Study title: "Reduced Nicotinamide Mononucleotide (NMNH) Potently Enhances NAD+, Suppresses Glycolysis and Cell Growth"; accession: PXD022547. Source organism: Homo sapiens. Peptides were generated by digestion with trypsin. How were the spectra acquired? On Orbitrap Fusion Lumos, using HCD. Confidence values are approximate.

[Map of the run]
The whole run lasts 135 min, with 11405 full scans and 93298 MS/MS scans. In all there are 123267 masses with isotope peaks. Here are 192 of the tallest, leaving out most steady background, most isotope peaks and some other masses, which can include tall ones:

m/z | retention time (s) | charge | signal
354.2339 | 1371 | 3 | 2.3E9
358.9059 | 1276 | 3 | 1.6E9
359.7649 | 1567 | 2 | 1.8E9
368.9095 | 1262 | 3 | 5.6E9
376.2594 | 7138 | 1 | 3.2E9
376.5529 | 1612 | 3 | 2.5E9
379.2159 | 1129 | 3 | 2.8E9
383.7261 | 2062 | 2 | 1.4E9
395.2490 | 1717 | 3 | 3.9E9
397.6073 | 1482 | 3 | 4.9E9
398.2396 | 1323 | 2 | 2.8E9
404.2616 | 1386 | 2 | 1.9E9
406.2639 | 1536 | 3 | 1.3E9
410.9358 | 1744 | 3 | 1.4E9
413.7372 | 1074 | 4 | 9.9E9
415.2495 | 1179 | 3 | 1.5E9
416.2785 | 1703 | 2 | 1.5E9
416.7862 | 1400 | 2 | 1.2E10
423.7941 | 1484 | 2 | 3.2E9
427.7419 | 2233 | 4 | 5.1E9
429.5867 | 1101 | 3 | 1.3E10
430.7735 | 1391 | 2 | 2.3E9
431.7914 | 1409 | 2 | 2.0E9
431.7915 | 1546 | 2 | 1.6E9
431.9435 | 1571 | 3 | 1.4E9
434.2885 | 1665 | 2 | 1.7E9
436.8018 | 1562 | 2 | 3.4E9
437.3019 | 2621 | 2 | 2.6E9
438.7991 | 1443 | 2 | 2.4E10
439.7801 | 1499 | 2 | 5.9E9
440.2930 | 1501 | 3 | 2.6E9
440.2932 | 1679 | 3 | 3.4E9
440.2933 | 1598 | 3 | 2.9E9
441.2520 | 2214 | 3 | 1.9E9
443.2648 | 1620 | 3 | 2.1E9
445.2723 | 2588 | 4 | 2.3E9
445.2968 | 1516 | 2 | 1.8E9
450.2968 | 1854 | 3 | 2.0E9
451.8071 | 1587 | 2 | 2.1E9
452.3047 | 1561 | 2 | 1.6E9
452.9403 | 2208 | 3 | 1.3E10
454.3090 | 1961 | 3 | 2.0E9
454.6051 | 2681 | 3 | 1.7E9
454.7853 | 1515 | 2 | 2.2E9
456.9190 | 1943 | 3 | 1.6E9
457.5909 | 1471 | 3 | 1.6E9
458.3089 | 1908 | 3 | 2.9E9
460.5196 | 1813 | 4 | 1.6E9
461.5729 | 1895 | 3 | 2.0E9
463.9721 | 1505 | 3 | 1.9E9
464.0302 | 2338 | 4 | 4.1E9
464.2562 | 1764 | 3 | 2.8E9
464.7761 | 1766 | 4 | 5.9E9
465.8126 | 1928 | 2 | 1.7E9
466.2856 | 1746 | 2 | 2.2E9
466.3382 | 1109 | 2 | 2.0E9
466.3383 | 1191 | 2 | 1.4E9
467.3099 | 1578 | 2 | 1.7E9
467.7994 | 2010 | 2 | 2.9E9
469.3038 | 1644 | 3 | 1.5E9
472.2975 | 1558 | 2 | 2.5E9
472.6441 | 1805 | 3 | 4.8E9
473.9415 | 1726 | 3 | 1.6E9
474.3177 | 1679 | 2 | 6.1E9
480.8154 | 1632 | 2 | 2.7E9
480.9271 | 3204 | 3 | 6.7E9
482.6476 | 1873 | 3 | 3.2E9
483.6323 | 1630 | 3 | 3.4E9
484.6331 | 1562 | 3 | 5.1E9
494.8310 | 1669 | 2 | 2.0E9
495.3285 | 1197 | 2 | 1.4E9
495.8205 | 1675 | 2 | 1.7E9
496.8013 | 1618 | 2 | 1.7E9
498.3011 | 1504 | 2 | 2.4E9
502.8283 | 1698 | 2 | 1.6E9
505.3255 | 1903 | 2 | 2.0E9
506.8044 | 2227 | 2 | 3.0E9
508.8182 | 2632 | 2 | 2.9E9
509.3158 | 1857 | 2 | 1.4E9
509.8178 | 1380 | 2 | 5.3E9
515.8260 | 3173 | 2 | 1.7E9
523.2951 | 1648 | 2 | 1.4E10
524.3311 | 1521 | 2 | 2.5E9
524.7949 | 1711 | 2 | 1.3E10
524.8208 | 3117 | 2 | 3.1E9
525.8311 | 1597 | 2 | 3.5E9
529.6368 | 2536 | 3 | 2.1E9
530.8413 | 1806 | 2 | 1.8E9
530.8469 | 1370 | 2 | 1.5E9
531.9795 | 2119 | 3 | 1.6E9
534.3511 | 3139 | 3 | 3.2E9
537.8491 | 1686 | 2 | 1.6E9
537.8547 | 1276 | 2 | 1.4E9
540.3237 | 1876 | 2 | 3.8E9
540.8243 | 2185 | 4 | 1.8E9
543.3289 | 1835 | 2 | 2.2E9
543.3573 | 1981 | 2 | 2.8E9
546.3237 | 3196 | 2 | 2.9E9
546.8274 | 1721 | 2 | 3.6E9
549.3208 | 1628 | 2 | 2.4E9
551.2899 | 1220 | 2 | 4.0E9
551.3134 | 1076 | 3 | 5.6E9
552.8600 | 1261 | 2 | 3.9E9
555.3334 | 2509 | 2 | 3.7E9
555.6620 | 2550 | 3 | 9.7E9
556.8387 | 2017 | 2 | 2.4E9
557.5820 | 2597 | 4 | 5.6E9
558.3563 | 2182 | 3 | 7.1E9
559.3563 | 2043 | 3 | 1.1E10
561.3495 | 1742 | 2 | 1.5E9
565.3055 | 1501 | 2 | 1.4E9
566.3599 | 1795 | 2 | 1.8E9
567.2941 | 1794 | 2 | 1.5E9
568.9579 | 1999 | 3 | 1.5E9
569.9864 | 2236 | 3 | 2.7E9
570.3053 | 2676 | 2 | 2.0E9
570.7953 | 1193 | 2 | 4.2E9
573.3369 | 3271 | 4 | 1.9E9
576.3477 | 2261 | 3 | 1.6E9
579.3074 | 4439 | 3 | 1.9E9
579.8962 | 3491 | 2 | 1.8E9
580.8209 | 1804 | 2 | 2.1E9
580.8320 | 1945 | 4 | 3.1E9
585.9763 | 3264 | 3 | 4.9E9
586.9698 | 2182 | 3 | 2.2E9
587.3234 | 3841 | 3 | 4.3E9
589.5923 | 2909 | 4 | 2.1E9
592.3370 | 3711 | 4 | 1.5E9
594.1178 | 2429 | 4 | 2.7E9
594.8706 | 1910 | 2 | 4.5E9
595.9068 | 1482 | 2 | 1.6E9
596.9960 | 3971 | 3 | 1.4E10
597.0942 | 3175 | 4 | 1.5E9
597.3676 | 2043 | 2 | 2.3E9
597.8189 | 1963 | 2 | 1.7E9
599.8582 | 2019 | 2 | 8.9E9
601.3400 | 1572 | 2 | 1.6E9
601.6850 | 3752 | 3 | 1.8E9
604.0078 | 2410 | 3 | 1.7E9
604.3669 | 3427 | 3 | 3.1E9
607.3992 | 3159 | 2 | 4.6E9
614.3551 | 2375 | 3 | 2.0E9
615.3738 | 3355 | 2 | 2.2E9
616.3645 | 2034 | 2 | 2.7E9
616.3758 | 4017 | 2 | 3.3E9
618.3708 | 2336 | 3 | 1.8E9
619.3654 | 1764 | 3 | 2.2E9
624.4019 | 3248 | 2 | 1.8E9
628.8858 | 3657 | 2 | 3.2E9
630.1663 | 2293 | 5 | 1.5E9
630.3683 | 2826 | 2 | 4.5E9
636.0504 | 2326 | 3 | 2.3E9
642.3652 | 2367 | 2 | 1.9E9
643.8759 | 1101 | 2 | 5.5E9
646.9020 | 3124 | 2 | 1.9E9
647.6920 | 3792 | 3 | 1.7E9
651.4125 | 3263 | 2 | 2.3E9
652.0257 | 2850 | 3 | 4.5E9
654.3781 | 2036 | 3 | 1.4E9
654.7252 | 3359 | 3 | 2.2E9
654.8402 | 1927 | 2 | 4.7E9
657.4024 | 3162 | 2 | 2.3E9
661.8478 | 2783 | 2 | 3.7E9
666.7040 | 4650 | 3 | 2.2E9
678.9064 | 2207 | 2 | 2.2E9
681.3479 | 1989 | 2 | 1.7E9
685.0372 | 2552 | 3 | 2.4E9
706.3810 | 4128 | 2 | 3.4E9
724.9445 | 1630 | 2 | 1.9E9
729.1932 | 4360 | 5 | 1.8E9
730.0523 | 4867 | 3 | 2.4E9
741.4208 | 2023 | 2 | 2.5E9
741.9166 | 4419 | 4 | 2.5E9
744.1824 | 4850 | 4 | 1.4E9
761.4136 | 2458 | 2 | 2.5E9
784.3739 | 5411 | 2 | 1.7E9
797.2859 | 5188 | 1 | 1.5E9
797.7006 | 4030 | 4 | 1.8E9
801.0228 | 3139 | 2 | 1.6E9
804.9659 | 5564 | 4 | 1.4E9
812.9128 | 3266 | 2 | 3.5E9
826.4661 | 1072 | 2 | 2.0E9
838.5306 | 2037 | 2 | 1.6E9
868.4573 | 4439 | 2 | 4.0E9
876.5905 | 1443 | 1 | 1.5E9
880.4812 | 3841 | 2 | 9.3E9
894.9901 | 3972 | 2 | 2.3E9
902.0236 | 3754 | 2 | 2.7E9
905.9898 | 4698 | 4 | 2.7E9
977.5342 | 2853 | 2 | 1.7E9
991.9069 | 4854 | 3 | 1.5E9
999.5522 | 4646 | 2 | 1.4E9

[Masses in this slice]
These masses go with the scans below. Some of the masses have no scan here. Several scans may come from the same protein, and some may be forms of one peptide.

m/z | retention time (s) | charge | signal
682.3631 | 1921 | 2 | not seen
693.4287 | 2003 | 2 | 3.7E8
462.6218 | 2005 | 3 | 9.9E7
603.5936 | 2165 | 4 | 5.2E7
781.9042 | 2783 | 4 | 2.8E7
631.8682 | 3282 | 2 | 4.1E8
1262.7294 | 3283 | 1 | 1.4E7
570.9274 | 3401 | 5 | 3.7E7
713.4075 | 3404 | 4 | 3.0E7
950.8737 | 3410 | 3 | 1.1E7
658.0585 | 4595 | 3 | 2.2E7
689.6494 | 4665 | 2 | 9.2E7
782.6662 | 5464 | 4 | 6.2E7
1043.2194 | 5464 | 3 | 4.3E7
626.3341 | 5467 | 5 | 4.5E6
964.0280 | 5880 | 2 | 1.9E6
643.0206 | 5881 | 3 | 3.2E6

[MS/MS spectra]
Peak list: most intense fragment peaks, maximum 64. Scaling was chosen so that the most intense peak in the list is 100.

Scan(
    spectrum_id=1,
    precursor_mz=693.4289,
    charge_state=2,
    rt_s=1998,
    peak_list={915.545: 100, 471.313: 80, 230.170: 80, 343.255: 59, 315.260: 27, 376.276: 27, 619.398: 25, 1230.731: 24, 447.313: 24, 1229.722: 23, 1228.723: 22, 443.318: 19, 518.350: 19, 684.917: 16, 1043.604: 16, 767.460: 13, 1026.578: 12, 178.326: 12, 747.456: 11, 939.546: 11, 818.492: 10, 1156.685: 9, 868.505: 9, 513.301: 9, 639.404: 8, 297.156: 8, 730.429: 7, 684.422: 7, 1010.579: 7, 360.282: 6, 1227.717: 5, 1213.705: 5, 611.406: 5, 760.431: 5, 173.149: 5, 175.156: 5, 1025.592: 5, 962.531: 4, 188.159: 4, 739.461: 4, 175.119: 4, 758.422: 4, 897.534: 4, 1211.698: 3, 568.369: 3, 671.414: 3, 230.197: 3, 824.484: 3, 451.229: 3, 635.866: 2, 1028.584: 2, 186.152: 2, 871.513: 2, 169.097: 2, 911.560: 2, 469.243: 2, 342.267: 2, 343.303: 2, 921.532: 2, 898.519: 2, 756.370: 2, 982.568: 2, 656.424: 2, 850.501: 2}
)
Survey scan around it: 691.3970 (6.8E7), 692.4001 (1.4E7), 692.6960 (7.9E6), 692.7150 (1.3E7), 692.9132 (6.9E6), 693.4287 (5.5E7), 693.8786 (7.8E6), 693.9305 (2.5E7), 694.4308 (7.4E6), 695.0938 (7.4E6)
Candidate sequences:
1. (tmt)-LQPAQTAAK(tmt) (prob. 99%)
Source protein: Alkaline phosphatase, placental type (ALPP, P05187) (or a close relative)
Peaks accounted for:
915.545: y7
471.313: b2
230.170: intact tag
343.255: b1
315.260: a1
376.276: y1
619.398: y4
447.313: y2
443.318: a2
518.350: y3
684.917: precursor-17^2
1043.604: y8
767.460: b5
1026.578: y8-17
747.456: y5
939.546: b7
818.492: y6
868.505: b6
513.301: y8-18^2
639.404: b4
297.156: QPA internal
730.429: y5-17
684.422: precursor-18^2
1010.579: b8
611.406: a4
1025.592: y8-18
739.461: a5
897.534: y7-18
568.369: b3
169.097: PA internal
469.243: PAQTA internal
921.532: b7-18
898.519: y7-17
850.501: b6-18

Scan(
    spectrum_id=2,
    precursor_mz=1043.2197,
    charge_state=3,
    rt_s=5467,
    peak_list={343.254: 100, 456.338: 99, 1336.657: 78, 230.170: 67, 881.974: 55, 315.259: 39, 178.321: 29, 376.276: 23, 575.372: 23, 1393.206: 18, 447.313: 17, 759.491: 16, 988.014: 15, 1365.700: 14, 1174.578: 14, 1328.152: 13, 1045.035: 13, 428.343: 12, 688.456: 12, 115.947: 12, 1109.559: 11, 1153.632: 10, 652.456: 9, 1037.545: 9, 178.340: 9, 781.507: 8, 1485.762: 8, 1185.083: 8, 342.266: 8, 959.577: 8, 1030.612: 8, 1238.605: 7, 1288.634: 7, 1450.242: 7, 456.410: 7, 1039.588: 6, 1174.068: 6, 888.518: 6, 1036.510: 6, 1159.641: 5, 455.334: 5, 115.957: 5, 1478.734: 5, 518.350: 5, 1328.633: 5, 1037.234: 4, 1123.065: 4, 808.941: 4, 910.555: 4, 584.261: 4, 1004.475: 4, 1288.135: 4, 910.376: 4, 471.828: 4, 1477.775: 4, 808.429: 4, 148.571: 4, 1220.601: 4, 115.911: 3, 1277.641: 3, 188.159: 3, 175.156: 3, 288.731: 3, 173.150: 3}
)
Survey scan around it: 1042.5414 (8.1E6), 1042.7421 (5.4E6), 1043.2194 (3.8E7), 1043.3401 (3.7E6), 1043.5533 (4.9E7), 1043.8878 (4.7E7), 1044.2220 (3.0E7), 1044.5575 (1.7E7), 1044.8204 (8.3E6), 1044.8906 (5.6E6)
Candidate sequences:
1. (tmt)-IIPVEEENPDFWNREAAEALGAAK(tmt) (prob. 99%)
Source protein: Alkaline phosphatase, placental type (ALPP, P05187)
Peaks accounted for:
343.254: b1
456.338: b2
1336.657: y22^2
230.170: intact tag
881.974: y14^2
315.259: a1
376.276: y1
575.372: y4
1393.206: y23^2
447.313: y2
759.491: y6
988.014: y16^2
1365.700: b10
1174.578: y19^2 isotope
1328.152: y22-17^2
1045.035: y17^2
428.343: a2
688.456: y5
1109.559: y18^2
1153.632: b8
652.456: b4
1037.545: precursor-17^3
781.507: b5
1185.083: b18^2
959.577: y8
1030.612: y9
1238.605: y20^2
1288.634: y21^2 isotope
1039.588: b7
1174.068: y19^2
1159.641: y10
518.350: y3
910.555: b6
1288.135: y21^2
1220.601: b19^2

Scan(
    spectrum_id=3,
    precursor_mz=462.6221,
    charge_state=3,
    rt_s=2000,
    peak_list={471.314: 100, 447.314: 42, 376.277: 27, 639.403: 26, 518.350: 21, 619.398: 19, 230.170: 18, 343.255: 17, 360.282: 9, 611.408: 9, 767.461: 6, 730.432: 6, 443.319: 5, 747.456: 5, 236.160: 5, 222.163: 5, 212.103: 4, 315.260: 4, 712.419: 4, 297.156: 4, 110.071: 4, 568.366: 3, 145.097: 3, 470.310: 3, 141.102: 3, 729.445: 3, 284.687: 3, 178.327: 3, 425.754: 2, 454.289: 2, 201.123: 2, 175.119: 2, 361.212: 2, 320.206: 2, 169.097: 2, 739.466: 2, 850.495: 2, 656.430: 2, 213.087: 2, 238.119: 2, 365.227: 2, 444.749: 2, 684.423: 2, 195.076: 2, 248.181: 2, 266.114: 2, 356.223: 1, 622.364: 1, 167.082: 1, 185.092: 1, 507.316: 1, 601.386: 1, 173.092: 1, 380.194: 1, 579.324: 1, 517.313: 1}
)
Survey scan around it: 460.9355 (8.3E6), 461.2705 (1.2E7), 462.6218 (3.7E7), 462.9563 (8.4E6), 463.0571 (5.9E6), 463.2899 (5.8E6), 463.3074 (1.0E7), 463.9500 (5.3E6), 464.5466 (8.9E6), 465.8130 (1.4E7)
Same neutral mass as scan 1, at another charge and at about the same time. Shared peaks include that scan's b3, b4, b5, y1, y2, y3, y4 and y5.
Candidate sequences:
1. (tmt)-LQPAQTAAK(tmt) (prob. 99%)
Source protein: Alkaline phosphatase, placental type (ALPP, P05187) (or a close relative)
Peaks accounted for:
471.314: b2
447.314: y2
376.277: y1
639.403: b4
518.350: y3
619.398: y4
230.170: intact tag
343.255: b1
611.408: a4
767.461: b5
730.432: y5-17
443.319: a2
747.456: y5
315.260: a1
297.156: QPA internal
568.366: b3
145.097: TA-28 internal
141.102: PA-28 internal
729.445: y5-18
454.289: b2-17
169.097: PA internal
739.466: a5
850.495: b6-18
365.227: y5-18^2
601.386: y4-18
173.092: TA internal

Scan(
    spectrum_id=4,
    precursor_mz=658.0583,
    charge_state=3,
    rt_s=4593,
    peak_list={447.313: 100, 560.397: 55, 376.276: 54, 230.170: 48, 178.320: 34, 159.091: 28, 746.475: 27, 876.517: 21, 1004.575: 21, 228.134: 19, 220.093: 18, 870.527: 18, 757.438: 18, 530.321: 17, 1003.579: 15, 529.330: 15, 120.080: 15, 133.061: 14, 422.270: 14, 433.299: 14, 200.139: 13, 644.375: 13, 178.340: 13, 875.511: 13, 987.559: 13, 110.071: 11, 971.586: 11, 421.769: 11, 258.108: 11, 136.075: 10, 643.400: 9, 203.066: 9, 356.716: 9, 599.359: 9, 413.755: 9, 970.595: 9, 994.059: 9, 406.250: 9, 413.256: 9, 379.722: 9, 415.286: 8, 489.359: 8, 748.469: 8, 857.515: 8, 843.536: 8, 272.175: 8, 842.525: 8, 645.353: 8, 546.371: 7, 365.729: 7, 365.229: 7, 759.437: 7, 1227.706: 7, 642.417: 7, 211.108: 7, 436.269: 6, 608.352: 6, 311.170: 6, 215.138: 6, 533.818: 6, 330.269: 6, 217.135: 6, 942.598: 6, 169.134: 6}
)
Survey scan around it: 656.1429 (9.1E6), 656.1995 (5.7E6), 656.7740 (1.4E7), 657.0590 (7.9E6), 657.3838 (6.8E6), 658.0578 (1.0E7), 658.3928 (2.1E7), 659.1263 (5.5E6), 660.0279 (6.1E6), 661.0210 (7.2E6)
Candidate sequences:
1. LDGK(tmt)NLVQEWLAK(tmt) (prob. 99%)
Source protein: Alkaline phosphatase, placental type (ALPP, P05187) (or a close relative)
Peaks accounted for:
447.313: y2
560.397: y3
376.276: y1
230.170: intact tag
159.091: imm. W
746.475: y4
870.527: b6
757.438: b5
1003.579: y6
529.330: GK(tmt)N internal
875.511: y5
643.400: b4
599.359: y8-18^2
857.515: y5-18
843.536: a6 isotope
842.525: a6
365.229: y4-17^2
642.417: GK(tmt)NL internal
211.108: b2-18

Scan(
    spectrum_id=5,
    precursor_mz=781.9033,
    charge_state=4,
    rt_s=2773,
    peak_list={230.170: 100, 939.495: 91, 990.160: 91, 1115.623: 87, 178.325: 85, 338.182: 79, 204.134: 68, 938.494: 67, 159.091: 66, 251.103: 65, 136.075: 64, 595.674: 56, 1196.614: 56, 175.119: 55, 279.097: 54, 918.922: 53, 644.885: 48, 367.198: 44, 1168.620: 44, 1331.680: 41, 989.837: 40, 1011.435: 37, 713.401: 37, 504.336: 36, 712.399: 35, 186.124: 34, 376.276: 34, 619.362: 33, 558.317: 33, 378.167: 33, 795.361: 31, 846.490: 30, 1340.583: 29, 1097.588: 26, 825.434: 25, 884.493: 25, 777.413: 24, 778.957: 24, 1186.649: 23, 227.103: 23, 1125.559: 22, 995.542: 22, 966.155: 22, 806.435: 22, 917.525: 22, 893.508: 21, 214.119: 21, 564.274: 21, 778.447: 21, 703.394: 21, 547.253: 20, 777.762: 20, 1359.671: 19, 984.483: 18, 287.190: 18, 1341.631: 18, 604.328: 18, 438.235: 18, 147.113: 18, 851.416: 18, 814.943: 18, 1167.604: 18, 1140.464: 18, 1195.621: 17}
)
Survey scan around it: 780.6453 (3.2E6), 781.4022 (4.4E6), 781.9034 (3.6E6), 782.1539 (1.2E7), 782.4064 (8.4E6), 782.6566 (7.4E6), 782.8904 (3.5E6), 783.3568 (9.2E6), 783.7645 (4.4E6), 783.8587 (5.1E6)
Candidate sequences:
1. (tmt)-GPGYVLK(tmt)DGARPDVTESESGSPEYR (prob. 99%)
Source protein: Alkaline phosphatase, placental type (ALPP, P05187) (or a close relative)
Peaks accounted for:
230.170: intact tag
338.182: y2
136.075: imm. Y
595.674: b13^3
175.119: y1
918.922: y17^2
644.885: b8^2
1011.435: y9
795.361: y7
1340.583: y12
825.434: b20^3
884.493: b13-17^2
777.413: b18^3
806.435: b19^3
564.274: y4
778.447: b11-17^2
703.394: b5
547.253: y4-17
287.190: b1
604.328: b4
1140.464: y10

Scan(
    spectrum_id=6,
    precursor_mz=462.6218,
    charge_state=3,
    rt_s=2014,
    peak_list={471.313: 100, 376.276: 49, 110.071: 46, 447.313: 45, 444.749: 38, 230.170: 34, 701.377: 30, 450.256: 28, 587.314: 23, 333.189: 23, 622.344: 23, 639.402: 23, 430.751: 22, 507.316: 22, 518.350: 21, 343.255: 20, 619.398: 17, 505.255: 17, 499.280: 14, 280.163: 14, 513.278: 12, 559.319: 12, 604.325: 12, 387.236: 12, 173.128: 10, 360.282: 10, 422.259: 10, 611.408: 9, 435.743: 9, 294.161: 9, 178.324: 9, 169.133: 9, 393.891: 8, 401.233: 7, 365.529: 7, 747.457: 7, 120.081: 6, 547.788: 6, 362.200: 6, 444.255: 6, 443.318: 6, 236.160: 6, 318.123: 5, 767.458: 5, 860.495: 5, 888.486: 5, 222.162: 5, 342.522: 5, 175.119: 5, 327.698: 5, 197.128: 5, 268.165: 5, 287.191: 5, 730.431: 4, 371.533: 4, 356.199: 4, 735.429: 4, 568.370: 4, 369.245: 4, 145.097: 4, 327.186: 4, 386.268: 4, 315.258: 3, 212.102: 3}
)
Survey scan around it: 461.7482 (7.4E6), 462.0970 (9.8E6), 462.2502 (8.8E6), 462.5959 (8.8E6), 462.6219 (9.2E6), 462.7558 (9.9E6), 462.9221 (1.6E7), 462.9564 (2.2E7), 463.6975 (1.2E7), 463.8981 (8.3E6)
Same neutral mass as scan 1, in a different charge state and at about the same time. Shared peaks include that scan's b3, b4, b5, y1, y2, y3, y4 and y5.
Candidate sequences:
1. (tmt)-LQPAQTAAK(tmt) (prob. 99%)
Source protein: Alkaline phosphatase, placental type (ALPP, P05187) (or a close relative)
Peaks accounted for:
471.313: b2
376.276: y1
447.313: y2
230.170: intact tag
639.402: b4
518.350: y3
343.255: b1
619.398: y4
611.408: a4
401.233: y6-17^2
747.457: y5
443.318: a2
767.458: b5
730.431: y5-17
568.370: b3
315.258: a1

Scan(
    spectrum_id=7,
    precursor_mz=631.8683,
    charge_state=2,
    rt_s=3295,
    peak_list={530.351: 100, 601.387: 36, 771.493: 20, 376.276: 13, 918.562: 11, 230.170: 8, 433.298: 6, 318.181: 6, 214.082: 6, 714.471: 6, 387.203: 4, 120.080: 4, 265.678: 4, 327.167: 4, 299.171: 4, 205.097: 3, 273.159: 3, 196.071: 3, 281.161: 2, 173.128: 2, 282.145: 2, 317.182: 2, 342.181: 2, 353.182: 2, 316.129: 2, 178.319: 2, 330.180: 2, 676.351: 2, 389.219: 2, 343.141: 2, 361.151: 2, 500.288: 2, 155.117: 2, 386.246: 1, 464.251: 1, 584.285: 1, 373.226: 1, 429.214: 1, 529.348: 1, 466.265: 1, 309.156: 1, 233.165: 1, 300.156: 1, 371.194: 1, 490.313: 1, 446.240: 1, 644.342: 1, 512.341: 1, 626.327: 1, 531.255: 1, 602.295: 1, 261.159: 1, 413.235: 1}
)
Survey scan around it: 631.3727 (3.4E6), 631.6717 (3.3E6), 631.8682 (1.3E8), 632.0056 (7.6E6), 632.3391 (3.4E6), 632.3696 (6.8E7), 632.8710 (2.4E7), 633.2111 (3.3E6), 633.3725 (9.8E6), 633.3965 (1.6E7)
Candidate sequences:
1. GSSIFGLAPGK(tmt) (prob. 99%)
Source protein: Alkaline phosphatase, placental type (ALPP, P05187) (or a close relative)
Peaks accounted for:
530.351: y3
601.387: y4
771.493: y6
376.276: y1
918.562: y7
230.170: intact tag
433.298: y2
318.181: IFG internal
214.082: b3-18
714.471: y5
120.080: imm. F
327.167: b4-18
205.097: FG internal
389.219: FGLA internal
386.246: y6^2
233.165: IF-28 internal
644.342: b7-18
512.341: y3-18
531.255: b6-18
261.159: IF internal

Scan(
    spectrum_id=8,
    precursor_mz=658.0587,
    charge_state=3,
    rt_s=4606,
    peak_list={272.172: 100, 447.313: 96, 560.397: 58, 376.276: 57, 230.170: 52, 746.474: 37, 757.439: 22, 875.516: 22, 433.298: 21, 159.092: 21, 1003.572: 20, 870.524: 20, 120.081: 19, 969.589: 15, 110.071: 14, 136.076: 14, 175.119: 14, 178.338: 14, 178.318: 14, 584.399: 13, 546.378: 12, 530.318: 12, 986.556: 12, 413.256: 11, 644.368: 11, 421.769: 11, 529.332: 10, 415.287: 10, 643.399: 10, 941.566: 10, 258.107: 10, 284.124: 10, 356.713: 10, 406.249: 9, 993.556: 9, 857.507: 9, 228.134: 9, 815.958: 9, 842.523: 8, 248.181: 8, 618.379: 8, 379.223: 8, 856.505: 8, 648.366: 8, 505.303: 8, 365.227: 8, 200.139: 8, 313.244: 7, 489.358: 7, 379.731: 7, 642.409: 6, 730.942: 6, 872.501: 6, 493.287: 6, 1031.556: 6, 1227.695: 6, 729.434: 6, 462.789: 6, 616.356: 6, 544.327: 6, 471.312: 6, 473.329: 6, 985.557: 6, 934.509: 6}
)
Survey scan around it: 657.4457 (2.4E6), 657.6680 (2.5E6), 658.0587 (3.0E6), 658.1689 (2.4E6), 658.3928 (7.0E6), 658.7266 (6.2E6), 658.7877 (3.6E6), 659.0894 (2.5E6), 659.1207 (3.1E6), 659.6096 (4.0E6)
The same precursor as scan 4 and at about the same time. Shared peaks include that scan's b5, b6, y1, y2, y3, y4, y5 and y6.
Candidate sequences:
1. LDGK(tmt)NLVQEWLAK(tmt) (prob. 99%)
Source protein: Alkaline phosphatase, placental type (ALPP, P05187) (or a close relative)
Peaks accounted for:
447.313: y2
560.397: y3
376.276: y1
230.170: intact tag
746.474: y4
757.439: b5
875.516: y5
159.092: imm. W
1003.572: y6
870.524: b6
969.589: b7
986.556: y6-17
529.332: GK(tmt)N internal
415.287: GK(tmt) internal
643.399: b4
258.107: QE internal
857.507: y5-18
228.134: NL internal
842.523: a6
379.223: b5^2
365.227: y4-17^2
200.139: NL-28 internal
642.409: GK(tmt)NL internal
493.287: y6-18^2
985.557: y6-18

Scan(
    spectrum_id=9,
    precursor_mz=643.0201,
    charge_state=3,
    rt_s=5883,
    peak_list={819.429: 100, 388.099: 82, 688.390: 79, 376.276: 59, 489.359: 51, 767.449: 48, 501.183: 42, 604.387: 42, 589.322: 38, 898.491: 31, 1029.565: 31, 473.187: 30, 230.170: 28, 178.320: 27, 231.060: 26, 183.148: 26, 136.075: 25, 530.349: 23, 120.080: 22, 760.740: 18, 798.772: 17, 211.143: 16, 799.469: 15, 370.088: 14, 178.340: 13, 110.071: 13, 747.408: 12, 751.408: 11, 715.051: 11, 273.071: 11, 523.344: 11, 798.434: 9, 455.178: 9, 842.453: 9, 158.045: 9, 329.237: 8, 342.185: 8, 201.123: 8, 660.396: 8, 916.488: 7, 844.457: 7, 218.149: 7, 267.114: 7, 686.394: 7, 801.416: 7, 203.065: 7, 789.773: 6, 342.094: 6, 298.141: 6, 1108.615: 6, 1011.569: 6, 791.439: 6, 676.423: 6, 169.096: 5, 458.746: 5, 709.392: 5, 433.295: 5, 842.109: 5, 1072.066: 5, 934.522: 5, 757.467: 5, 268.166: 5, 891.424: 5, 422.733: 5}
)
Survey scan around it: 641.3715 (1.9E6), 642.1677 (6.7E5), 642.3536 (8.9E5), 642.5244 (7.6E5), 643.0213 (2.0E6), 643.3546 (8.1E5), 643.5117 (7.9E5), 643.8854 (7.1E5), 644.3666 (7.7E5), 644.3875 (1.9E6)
Candidate sequences:
1. (tmt)-VMEVMPLMYDLK(tmt) (prob. 99%)
Source protein: Pyruvate dehydrogenase phosphatase regulatory subunit, mitochondrial (PDPR, Q8NCN5)
Peaks accounted for:
819.429: b5
688.390: b4
376.276: y1
489.359: y2
767.449: y4
604.387: y3
589.322: b3
898.491: y5
1029.565: b7
230.170: intact tag
183.148: PL-28 internal
136.075: imm. Y
211.143: PL internal
329.237: b1
342.185: MPL internal
660.396: a4
916.488: b6
801.416: b5-18
1108.615: y7
1011.569: y6
791.439: a5

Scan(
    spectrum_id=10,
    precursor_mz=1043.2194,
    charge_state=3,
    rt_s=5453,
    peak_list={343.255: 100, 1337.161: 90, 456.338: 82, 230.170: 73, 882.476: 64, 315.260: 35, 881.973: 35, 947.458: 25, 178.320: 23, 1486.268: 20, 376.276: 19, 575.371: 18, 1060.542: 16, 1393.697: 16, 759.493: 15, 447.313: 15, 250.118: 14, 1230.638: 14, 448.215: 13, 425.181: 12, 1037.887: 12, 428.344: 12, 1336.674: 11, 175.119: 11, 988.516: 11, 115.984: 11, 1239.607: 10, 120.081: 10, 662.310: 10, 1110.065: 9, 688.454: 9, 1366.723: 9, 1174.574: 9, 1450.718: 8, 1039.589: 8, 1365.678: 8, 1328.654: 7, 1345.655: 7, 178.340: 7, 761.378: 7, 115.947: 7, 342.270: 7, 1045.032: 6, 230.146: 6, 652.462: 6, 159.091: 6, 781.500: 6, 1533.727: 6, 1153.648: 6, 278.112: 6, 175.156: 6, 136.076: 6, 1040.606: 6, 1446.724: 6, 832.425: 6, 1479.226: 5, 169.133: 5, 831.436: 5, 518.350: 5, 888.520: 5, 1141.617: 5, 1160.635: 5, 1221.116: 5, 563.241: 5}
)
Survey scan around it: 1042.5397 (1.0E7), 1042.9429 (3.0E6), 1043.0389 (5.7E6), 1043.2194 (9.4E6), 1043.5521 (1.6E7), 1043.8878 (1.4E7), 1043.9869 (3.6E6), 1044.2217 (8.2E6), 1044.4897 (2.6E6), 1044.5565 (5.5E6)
Same precursor as scan 2 and at about the same time. Shared peaks include scan 2's y2, y3, y4, y5, y6, y14^2, y17^2 and y22^2.
Candidate sequences:
1. (tmt)-IIPVEEENPDFWNREAAEALGAAK(tmt) (prob. 99%)
Source protein: Alkaline phosphatase, placental type (ALPP, P05187)
Peaks accounted for:
343.255: b1
456.338: b2
230.170: intact tag
882.476: y14^2 isotope
315.260: a1
881.973: y14^2
376.276: y1
575.371: y4
759.493: y6
447.313: y2
428.344: a2
1336.674: y22^2
120.081: imm. F
688.454: y5
1039.589: b7
1045.032: y17^2
652.462: b4
159.091: imm. W
781.500: b5
518.350: y3

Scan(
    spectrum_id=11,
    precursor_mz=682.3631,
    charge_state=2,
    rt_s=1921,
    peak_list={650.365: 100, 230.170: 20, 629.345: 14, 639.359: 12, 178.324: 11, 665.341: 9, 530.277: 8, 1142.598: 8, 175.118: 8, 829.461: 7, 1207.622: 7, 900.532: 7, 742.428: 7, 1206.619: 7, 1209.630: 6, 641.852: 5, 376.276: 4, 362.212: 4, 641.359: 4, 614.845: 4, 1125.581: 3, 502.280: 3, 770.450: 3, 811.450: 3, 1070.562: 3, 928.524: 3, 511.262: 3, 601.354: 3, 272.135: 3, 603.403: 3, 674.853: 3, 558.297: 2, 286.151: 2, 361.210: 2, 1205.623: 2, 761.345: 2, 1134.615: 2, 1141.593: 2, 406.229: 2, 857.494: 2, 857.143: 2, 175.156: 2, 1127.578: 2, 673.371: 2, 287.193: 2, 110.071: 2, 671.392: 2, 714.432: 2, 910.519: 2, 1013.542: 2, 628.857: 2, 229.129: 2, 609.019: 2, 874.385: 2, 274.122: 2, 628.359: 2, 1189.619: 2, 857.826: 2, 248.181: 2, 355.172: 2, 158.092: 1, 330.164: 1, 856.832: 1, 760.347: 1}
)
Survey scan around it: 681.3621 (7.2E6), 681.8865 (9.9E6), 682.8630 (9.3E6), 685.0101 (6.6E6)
Candidate sequences:
1. (tmt)-GNEVISVM(ox)NR (prob. 99%)
Source protein: Alkaline phosphatase, placental type (ALPP, P05187) (or a close relative)
Peaks accounted for:
650.365: precursor-64^2
230.170: intact tag
629.345: b4
530.277: b3
175.118: y1
829.461: b6
900.532: a7
742.428: b5
502.280: a3
770.450: y7-64
811.450: b6-18
928.524: b7
601.354: a4
272.135: y2-17
558.297: y5-64
287.193: b1
714.432: a5
910.519: b7-18
1013.542: y9-64
1189.619: b9
158.092: y1-17

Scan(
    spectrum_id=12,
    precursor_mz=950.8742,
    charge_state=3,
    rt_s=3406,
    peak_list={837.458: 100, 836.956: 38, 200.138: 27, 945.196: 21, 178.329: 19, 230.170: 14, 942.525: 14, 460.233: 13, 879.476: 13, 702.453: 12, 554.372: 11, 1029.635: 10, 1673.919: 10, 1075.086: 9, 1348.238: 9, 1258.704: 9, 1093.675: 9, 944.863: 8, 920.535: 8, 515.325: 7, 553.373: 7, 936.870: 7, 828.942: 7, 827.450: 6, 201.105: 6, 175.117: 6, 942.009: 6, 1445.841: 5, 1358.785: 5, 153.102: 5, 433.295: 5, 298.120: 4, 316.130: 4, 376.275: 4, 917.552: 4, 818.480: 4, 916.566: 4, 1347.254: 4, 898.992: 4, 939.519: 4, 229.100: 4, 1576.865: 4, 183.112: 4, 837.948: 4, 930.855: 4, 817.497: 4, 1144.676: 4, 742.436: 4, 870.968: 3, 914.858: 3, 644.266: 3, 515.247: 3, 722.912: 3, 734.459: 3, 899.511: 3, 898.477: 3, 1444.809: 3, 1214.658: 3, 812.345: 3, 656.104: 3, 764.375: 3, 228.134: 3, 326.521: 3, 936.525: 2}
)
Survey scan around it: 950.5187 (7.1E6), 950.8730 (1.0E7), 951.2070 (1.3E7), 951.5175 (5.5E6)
Candidate sequences:
1. (tmt)-K(tmt)DIRPEC(cam)REDFVLSITGK(tmt) (prob. 90%)
Source protein: Nuclear factor 1 C-type (NFIC, P08651)
Peaks accounted for:
945.196: precursor-17^3
230.170: intact tag
879.476: b10^2
702.453: b2
1075.086: y16^2
1093.675: y8
944.863: precursor-18^3
827.450: y12^2
433.295: y2
376.275: y1
870.968: b10-17^2
734.459: y5

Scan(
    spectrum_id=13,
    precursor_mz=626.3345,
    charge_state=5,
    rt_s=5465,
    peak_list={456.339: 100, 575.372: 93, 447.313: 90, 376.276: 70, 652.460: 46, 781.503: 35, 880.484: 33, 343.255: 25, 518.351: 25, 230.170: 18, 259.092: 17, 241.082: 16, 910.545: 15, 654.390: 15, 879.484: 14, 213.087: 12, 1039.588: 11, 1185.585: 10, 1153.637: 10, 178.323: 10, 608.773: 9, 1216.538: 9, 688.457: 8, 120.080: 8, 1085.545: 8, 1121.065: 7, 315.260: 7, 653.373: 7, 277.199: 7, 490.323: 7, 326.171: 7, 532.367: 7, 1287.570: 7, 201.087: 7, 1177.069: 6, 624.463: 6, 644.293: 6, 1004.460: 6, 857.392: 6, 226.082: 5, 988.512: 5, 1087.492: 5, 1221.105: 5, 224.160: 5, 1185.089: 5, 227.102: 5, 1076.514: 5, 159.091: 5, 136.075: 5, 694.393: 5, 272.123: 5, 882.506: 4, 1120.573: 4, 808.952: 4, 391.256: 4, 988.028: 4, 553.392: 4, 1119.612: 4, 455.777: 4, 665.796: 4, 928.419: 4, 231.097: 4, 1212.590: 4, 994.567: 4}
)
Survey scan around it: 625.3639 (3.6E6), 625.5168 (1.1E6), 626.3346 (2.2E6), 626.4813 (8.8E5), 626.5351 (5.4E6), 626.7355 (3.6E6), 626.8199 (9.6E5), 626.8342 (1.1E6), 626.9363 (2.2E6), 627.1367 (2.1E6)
The same neutral mass as scan 10, in a different charge state and at about the same time. Recurring here: scan 10's b4, b5, b7, y1, y2, y3, y4 and y5.
Candidate sequences:
1. (tmt)-IIPVEEENPDFWNREAAEALGAAK(tmt) (prob. 99%)
Source protein: Alkaline phosphatase, placental type (ALPP, P05187)
Peaks accounted for:
456.339: b2
575.372: y4
447.313: y2
376.276: y1
652.460: b4
781.503: b5
343.255: b1
518.351: y3
230.170: intact tag
259.092: EE internal
241.082: EE-18 internal
910.545: b6
213.087: PD internal
1039.588: b7
1185.585: b18^2 isotope
1153.637: b8
688.457: y5
120.080: imm. F
1121.065: b17^2 isotope
315.260: a1
326.171: PVE internal
201.087: EA internal
624.463: a4
224.160: y2^2
1185.089: b18^2
159.091: imm. W
272.123: EAA internal
1120.573: b17^2
553.392: b3
231.097: EE-28 internal

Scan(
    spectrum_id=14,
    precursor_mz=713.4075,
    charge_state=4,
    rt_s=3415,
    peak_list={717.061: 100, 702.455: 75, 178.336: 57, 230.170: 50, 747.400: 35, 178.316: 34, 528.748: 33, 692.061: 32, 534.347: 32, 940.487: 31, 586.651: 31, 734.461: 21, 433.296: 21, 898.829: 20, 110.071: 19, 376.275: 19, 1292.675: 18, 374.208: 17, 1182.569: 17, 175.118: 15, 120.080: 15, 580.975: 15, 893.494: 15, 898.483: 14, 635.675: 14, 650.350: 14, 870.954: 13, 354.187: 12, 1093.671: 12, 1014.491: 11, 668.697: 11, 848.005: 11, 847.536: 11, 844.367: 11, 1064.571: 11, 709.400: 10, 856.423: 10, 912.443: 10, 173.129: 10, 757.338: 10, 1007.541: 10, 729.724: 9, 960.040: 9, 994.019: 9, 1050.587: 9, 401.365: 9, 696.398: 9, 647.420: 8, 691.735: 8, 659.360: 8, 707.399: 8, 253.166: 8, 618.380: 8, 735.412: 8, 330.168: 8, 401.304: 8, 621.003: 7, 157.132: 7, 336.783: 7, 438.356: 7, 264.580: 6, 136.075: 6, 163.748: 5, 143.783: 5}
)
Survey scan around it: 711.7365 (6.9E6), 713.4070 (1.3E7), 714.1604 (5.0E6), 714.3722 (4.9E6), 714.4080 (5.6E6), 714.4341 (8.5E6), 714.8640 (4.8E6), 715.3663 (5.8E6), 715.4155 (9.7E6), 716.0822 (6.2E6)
Same neutral mass as scan 12, in a different charge state and at about the same time. Recurring here: that scan's b2, y1, y2, y5 and y8.
Candidate sequences:
1. (tmt)-K(tmt)DIRPEC(cam)REDFVLSITGK(tmt) (prob. 99%)
Source protein: Nuclear factor 1 C-type (NFIC, P08651)
Peaks accounted for:
717.061: y16^3
702.455: b2
230.170: intact tag
534.347: y3
940.487: y14^2
586.651: b10^3
734.461: y5
433.296: y2
376.275: y1
120.080: imm. F
635.675: b11^3
870.954: b10-17^2
1093.671: y8
668.697: b12^3
847.536: y6
994.019: b12-17^2
1050.587: b13-17^2
647.420: y4
735.412: b14^3

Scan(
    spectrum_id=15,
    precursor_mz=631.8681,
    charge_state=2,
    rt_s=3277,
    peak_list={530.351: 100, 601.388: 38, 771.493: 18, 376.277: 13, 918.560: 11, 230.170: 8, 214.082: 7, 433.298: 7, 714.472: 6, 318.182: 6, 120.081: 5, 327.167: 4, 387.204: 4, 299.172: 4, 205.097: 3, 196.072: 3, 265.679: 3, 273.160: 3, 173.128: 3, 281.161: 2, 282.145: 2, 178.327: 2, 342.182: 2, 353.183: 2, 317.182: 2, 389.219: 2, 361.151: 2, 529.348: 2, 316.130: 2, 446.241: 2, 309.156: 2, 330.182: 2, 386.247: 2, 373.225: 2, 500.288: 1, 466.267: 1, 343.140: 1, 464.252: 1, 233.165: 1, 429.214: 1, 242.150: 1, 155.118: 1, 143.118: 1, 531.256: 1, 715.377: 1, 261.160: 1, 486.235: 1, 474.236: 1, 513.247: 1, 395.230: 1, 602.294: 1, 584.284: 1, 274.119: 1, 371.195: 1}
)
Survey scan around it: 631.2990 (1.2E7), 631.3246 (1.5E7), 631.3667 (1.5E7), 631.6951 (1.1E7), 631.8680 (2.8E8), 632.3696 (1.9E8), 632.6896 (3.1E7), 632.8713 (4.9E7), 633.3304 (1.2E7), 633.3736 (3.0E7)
The same precursor as scan 7 and at about the same time. The peaks in common include scan 7's y1, y2, y3, y4, y5, y6, y6^2 and y7.
Candidate sequences:
1. GSSIFGLAPGK(tmt) (prob. 99%)
Source protein: Alkaline phosphatase, placental type (ALPP, P05187) (or a close relative)
Peaks accounted for:
530.351: y3
601.388: y4
771.493: y6
376.277: y1
918.560: y7
230.170: intact tag
214.082: b3-18
433.298: y2
714.472: y5
318.182: IFG internal
120.081: imm. F
327.167: b4-18
205.097: FG internal
389.219: FGLA internal
386.247: y6^2
233.165: IF-28 internal
242.150: GLA internal
531.256: b6-18
715.377: b8-18
261.160: IF internal
474.236: b5-18

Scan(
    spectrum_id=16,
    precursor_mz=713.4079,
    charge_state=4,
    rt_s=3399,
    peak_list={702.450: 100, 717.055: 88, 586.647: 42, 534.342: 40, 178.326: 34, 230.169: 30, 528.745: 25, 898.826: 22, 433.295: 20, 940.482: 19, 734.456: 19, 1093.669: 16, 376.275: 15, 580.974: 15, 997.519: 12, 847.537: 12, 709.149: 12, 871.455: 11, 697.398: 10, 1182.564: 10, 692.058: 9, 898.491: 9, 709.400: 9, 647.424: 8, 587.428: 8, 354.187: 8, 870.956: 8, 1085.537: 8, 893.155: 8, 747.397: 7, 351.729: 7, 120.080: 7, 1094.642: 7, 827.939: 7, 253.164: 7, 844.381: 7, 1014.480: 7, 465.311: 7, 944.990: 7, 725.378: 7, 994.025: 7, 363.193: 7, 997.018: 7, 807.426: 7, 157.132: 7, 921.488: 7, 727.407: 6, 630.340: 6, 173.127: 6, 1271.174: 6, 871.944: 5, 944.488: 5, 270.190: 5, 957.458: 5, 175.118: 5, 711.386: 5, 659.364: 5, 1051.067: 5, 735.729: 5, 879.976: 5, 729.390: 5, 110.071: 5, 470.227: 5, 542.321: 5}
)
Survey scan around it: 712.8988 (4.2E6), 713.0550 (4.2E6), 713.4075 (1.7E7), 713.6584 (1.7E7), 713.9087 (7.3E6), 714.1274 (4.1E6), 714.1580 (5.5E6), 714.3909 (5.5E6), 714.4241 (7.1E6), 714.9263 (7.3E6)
The same precursor as scan 14 and at about the same time. Recurring here: scan 14's y2, y3, y4, y5, y6, y8, y14^2 and y16^3.
Candidate sequences:
1. (tmt)-K(tmt)DIRPEC(cam)REDFVLSITGK(tmt) (prob. 99%)
Source protein: Nuclear factor 1 C-type (NFIC, P08651)
Peaks accounted for:
702.450: b2
717.055: y16^3
586.647: b10^3
534.342: y3
230.169: intact tag
433.295: y2
940.482: y14^2
734.456: y5
1093.669: y8
376.275: y1
847.537: y6
709.149: precursor-17^4
871.455: b10-17^2 isotope
709.400: precursor-17^4 isotope
647.424: y4
587.428: b1
870.956: b10-17^2
351.729: b2^2
120.080: imm. F
944.990: b11-17^2 isotope
994.025: b12-17^2
944.488: b11-17^2
270.190: IR internal

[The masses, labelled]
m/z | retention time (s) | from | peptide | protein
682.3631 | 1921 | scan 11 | (tmt)-GNEVISVM(ox)NR | ALPP (or a close relative)
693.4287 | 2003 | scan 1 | (tmt)-LQPAQTAAK(tmt) | ALPP (or a close relative)
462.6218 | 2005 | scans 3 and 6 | (tmt)-LQPAQTAAK(tmt) | ALPP (or a close relative)
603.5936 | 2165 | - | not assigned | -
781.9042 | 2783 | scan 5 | (tmt)-GPGYVLK(tmt)DGARPDVTESESGSPEYR | ALPP (or a close relative)
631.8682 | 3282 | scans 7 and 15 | GSSIFGLAPGK(tmt) | ALPP (or a close relative)
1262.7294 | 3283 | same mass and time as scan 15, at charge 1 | GSSIFGLAPGK(tmt) | ALPP (or a close relative)
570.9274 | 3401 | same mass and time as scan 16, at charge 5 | (tmt)-K(tmt)DIRPEC(cam)REDFVLSITGK(tmt) | NFIC
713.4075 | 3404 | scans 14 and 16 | (tmt)-K(tmt)DIRPEC(cam)REDFVLSITGK(tmt) | NFIC
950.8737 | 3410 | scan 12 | (tmt)-K(tmt)DIRPEC(cam)REDFVLSITGK(tmt) | NFIC
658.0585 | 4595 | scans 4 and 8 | LDGK(tmt)NLVQEWLAK(tmt) | ALPP (or a close relative)
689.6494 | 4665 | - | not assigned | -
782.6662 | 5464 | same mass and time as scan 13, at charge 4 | (tmt)-IIPVEEENPDFWNREAAEALGAAK(tmt) | ALPP
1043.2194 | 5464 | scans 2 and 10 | (tmt)-IIPVEEENPDFWNREAAEALGAAK(tmt) | ALPP
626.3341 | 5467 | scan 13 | (tmt)-IIPVEEENPDFWNREAAEALGAAK(tmt) | ALPP
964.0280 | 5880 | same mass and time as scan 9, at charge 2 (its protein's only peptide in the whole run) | (tmt)-VMEVMPLMYDLK(tmt) | PDPR (rests on one peptide)
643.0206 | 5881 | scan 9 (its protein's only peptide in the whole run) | (tmt)-VMEVMPLMYDLK(tmt) | PDPR (rests on one peptide)

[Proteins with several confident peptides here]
- Scans 1, 2, 3, 4, 5, 6, 7, 8, 10, 11, 13 and 15: 6 peptides of Alkaline phosphatase, placental type (ALPP, P05187). These scans cover residues 23-46, 48-56, 148-157, 250-262, 393-403 and 418-442 of its 535 residues. 5 of the peptides could also come from a close relative.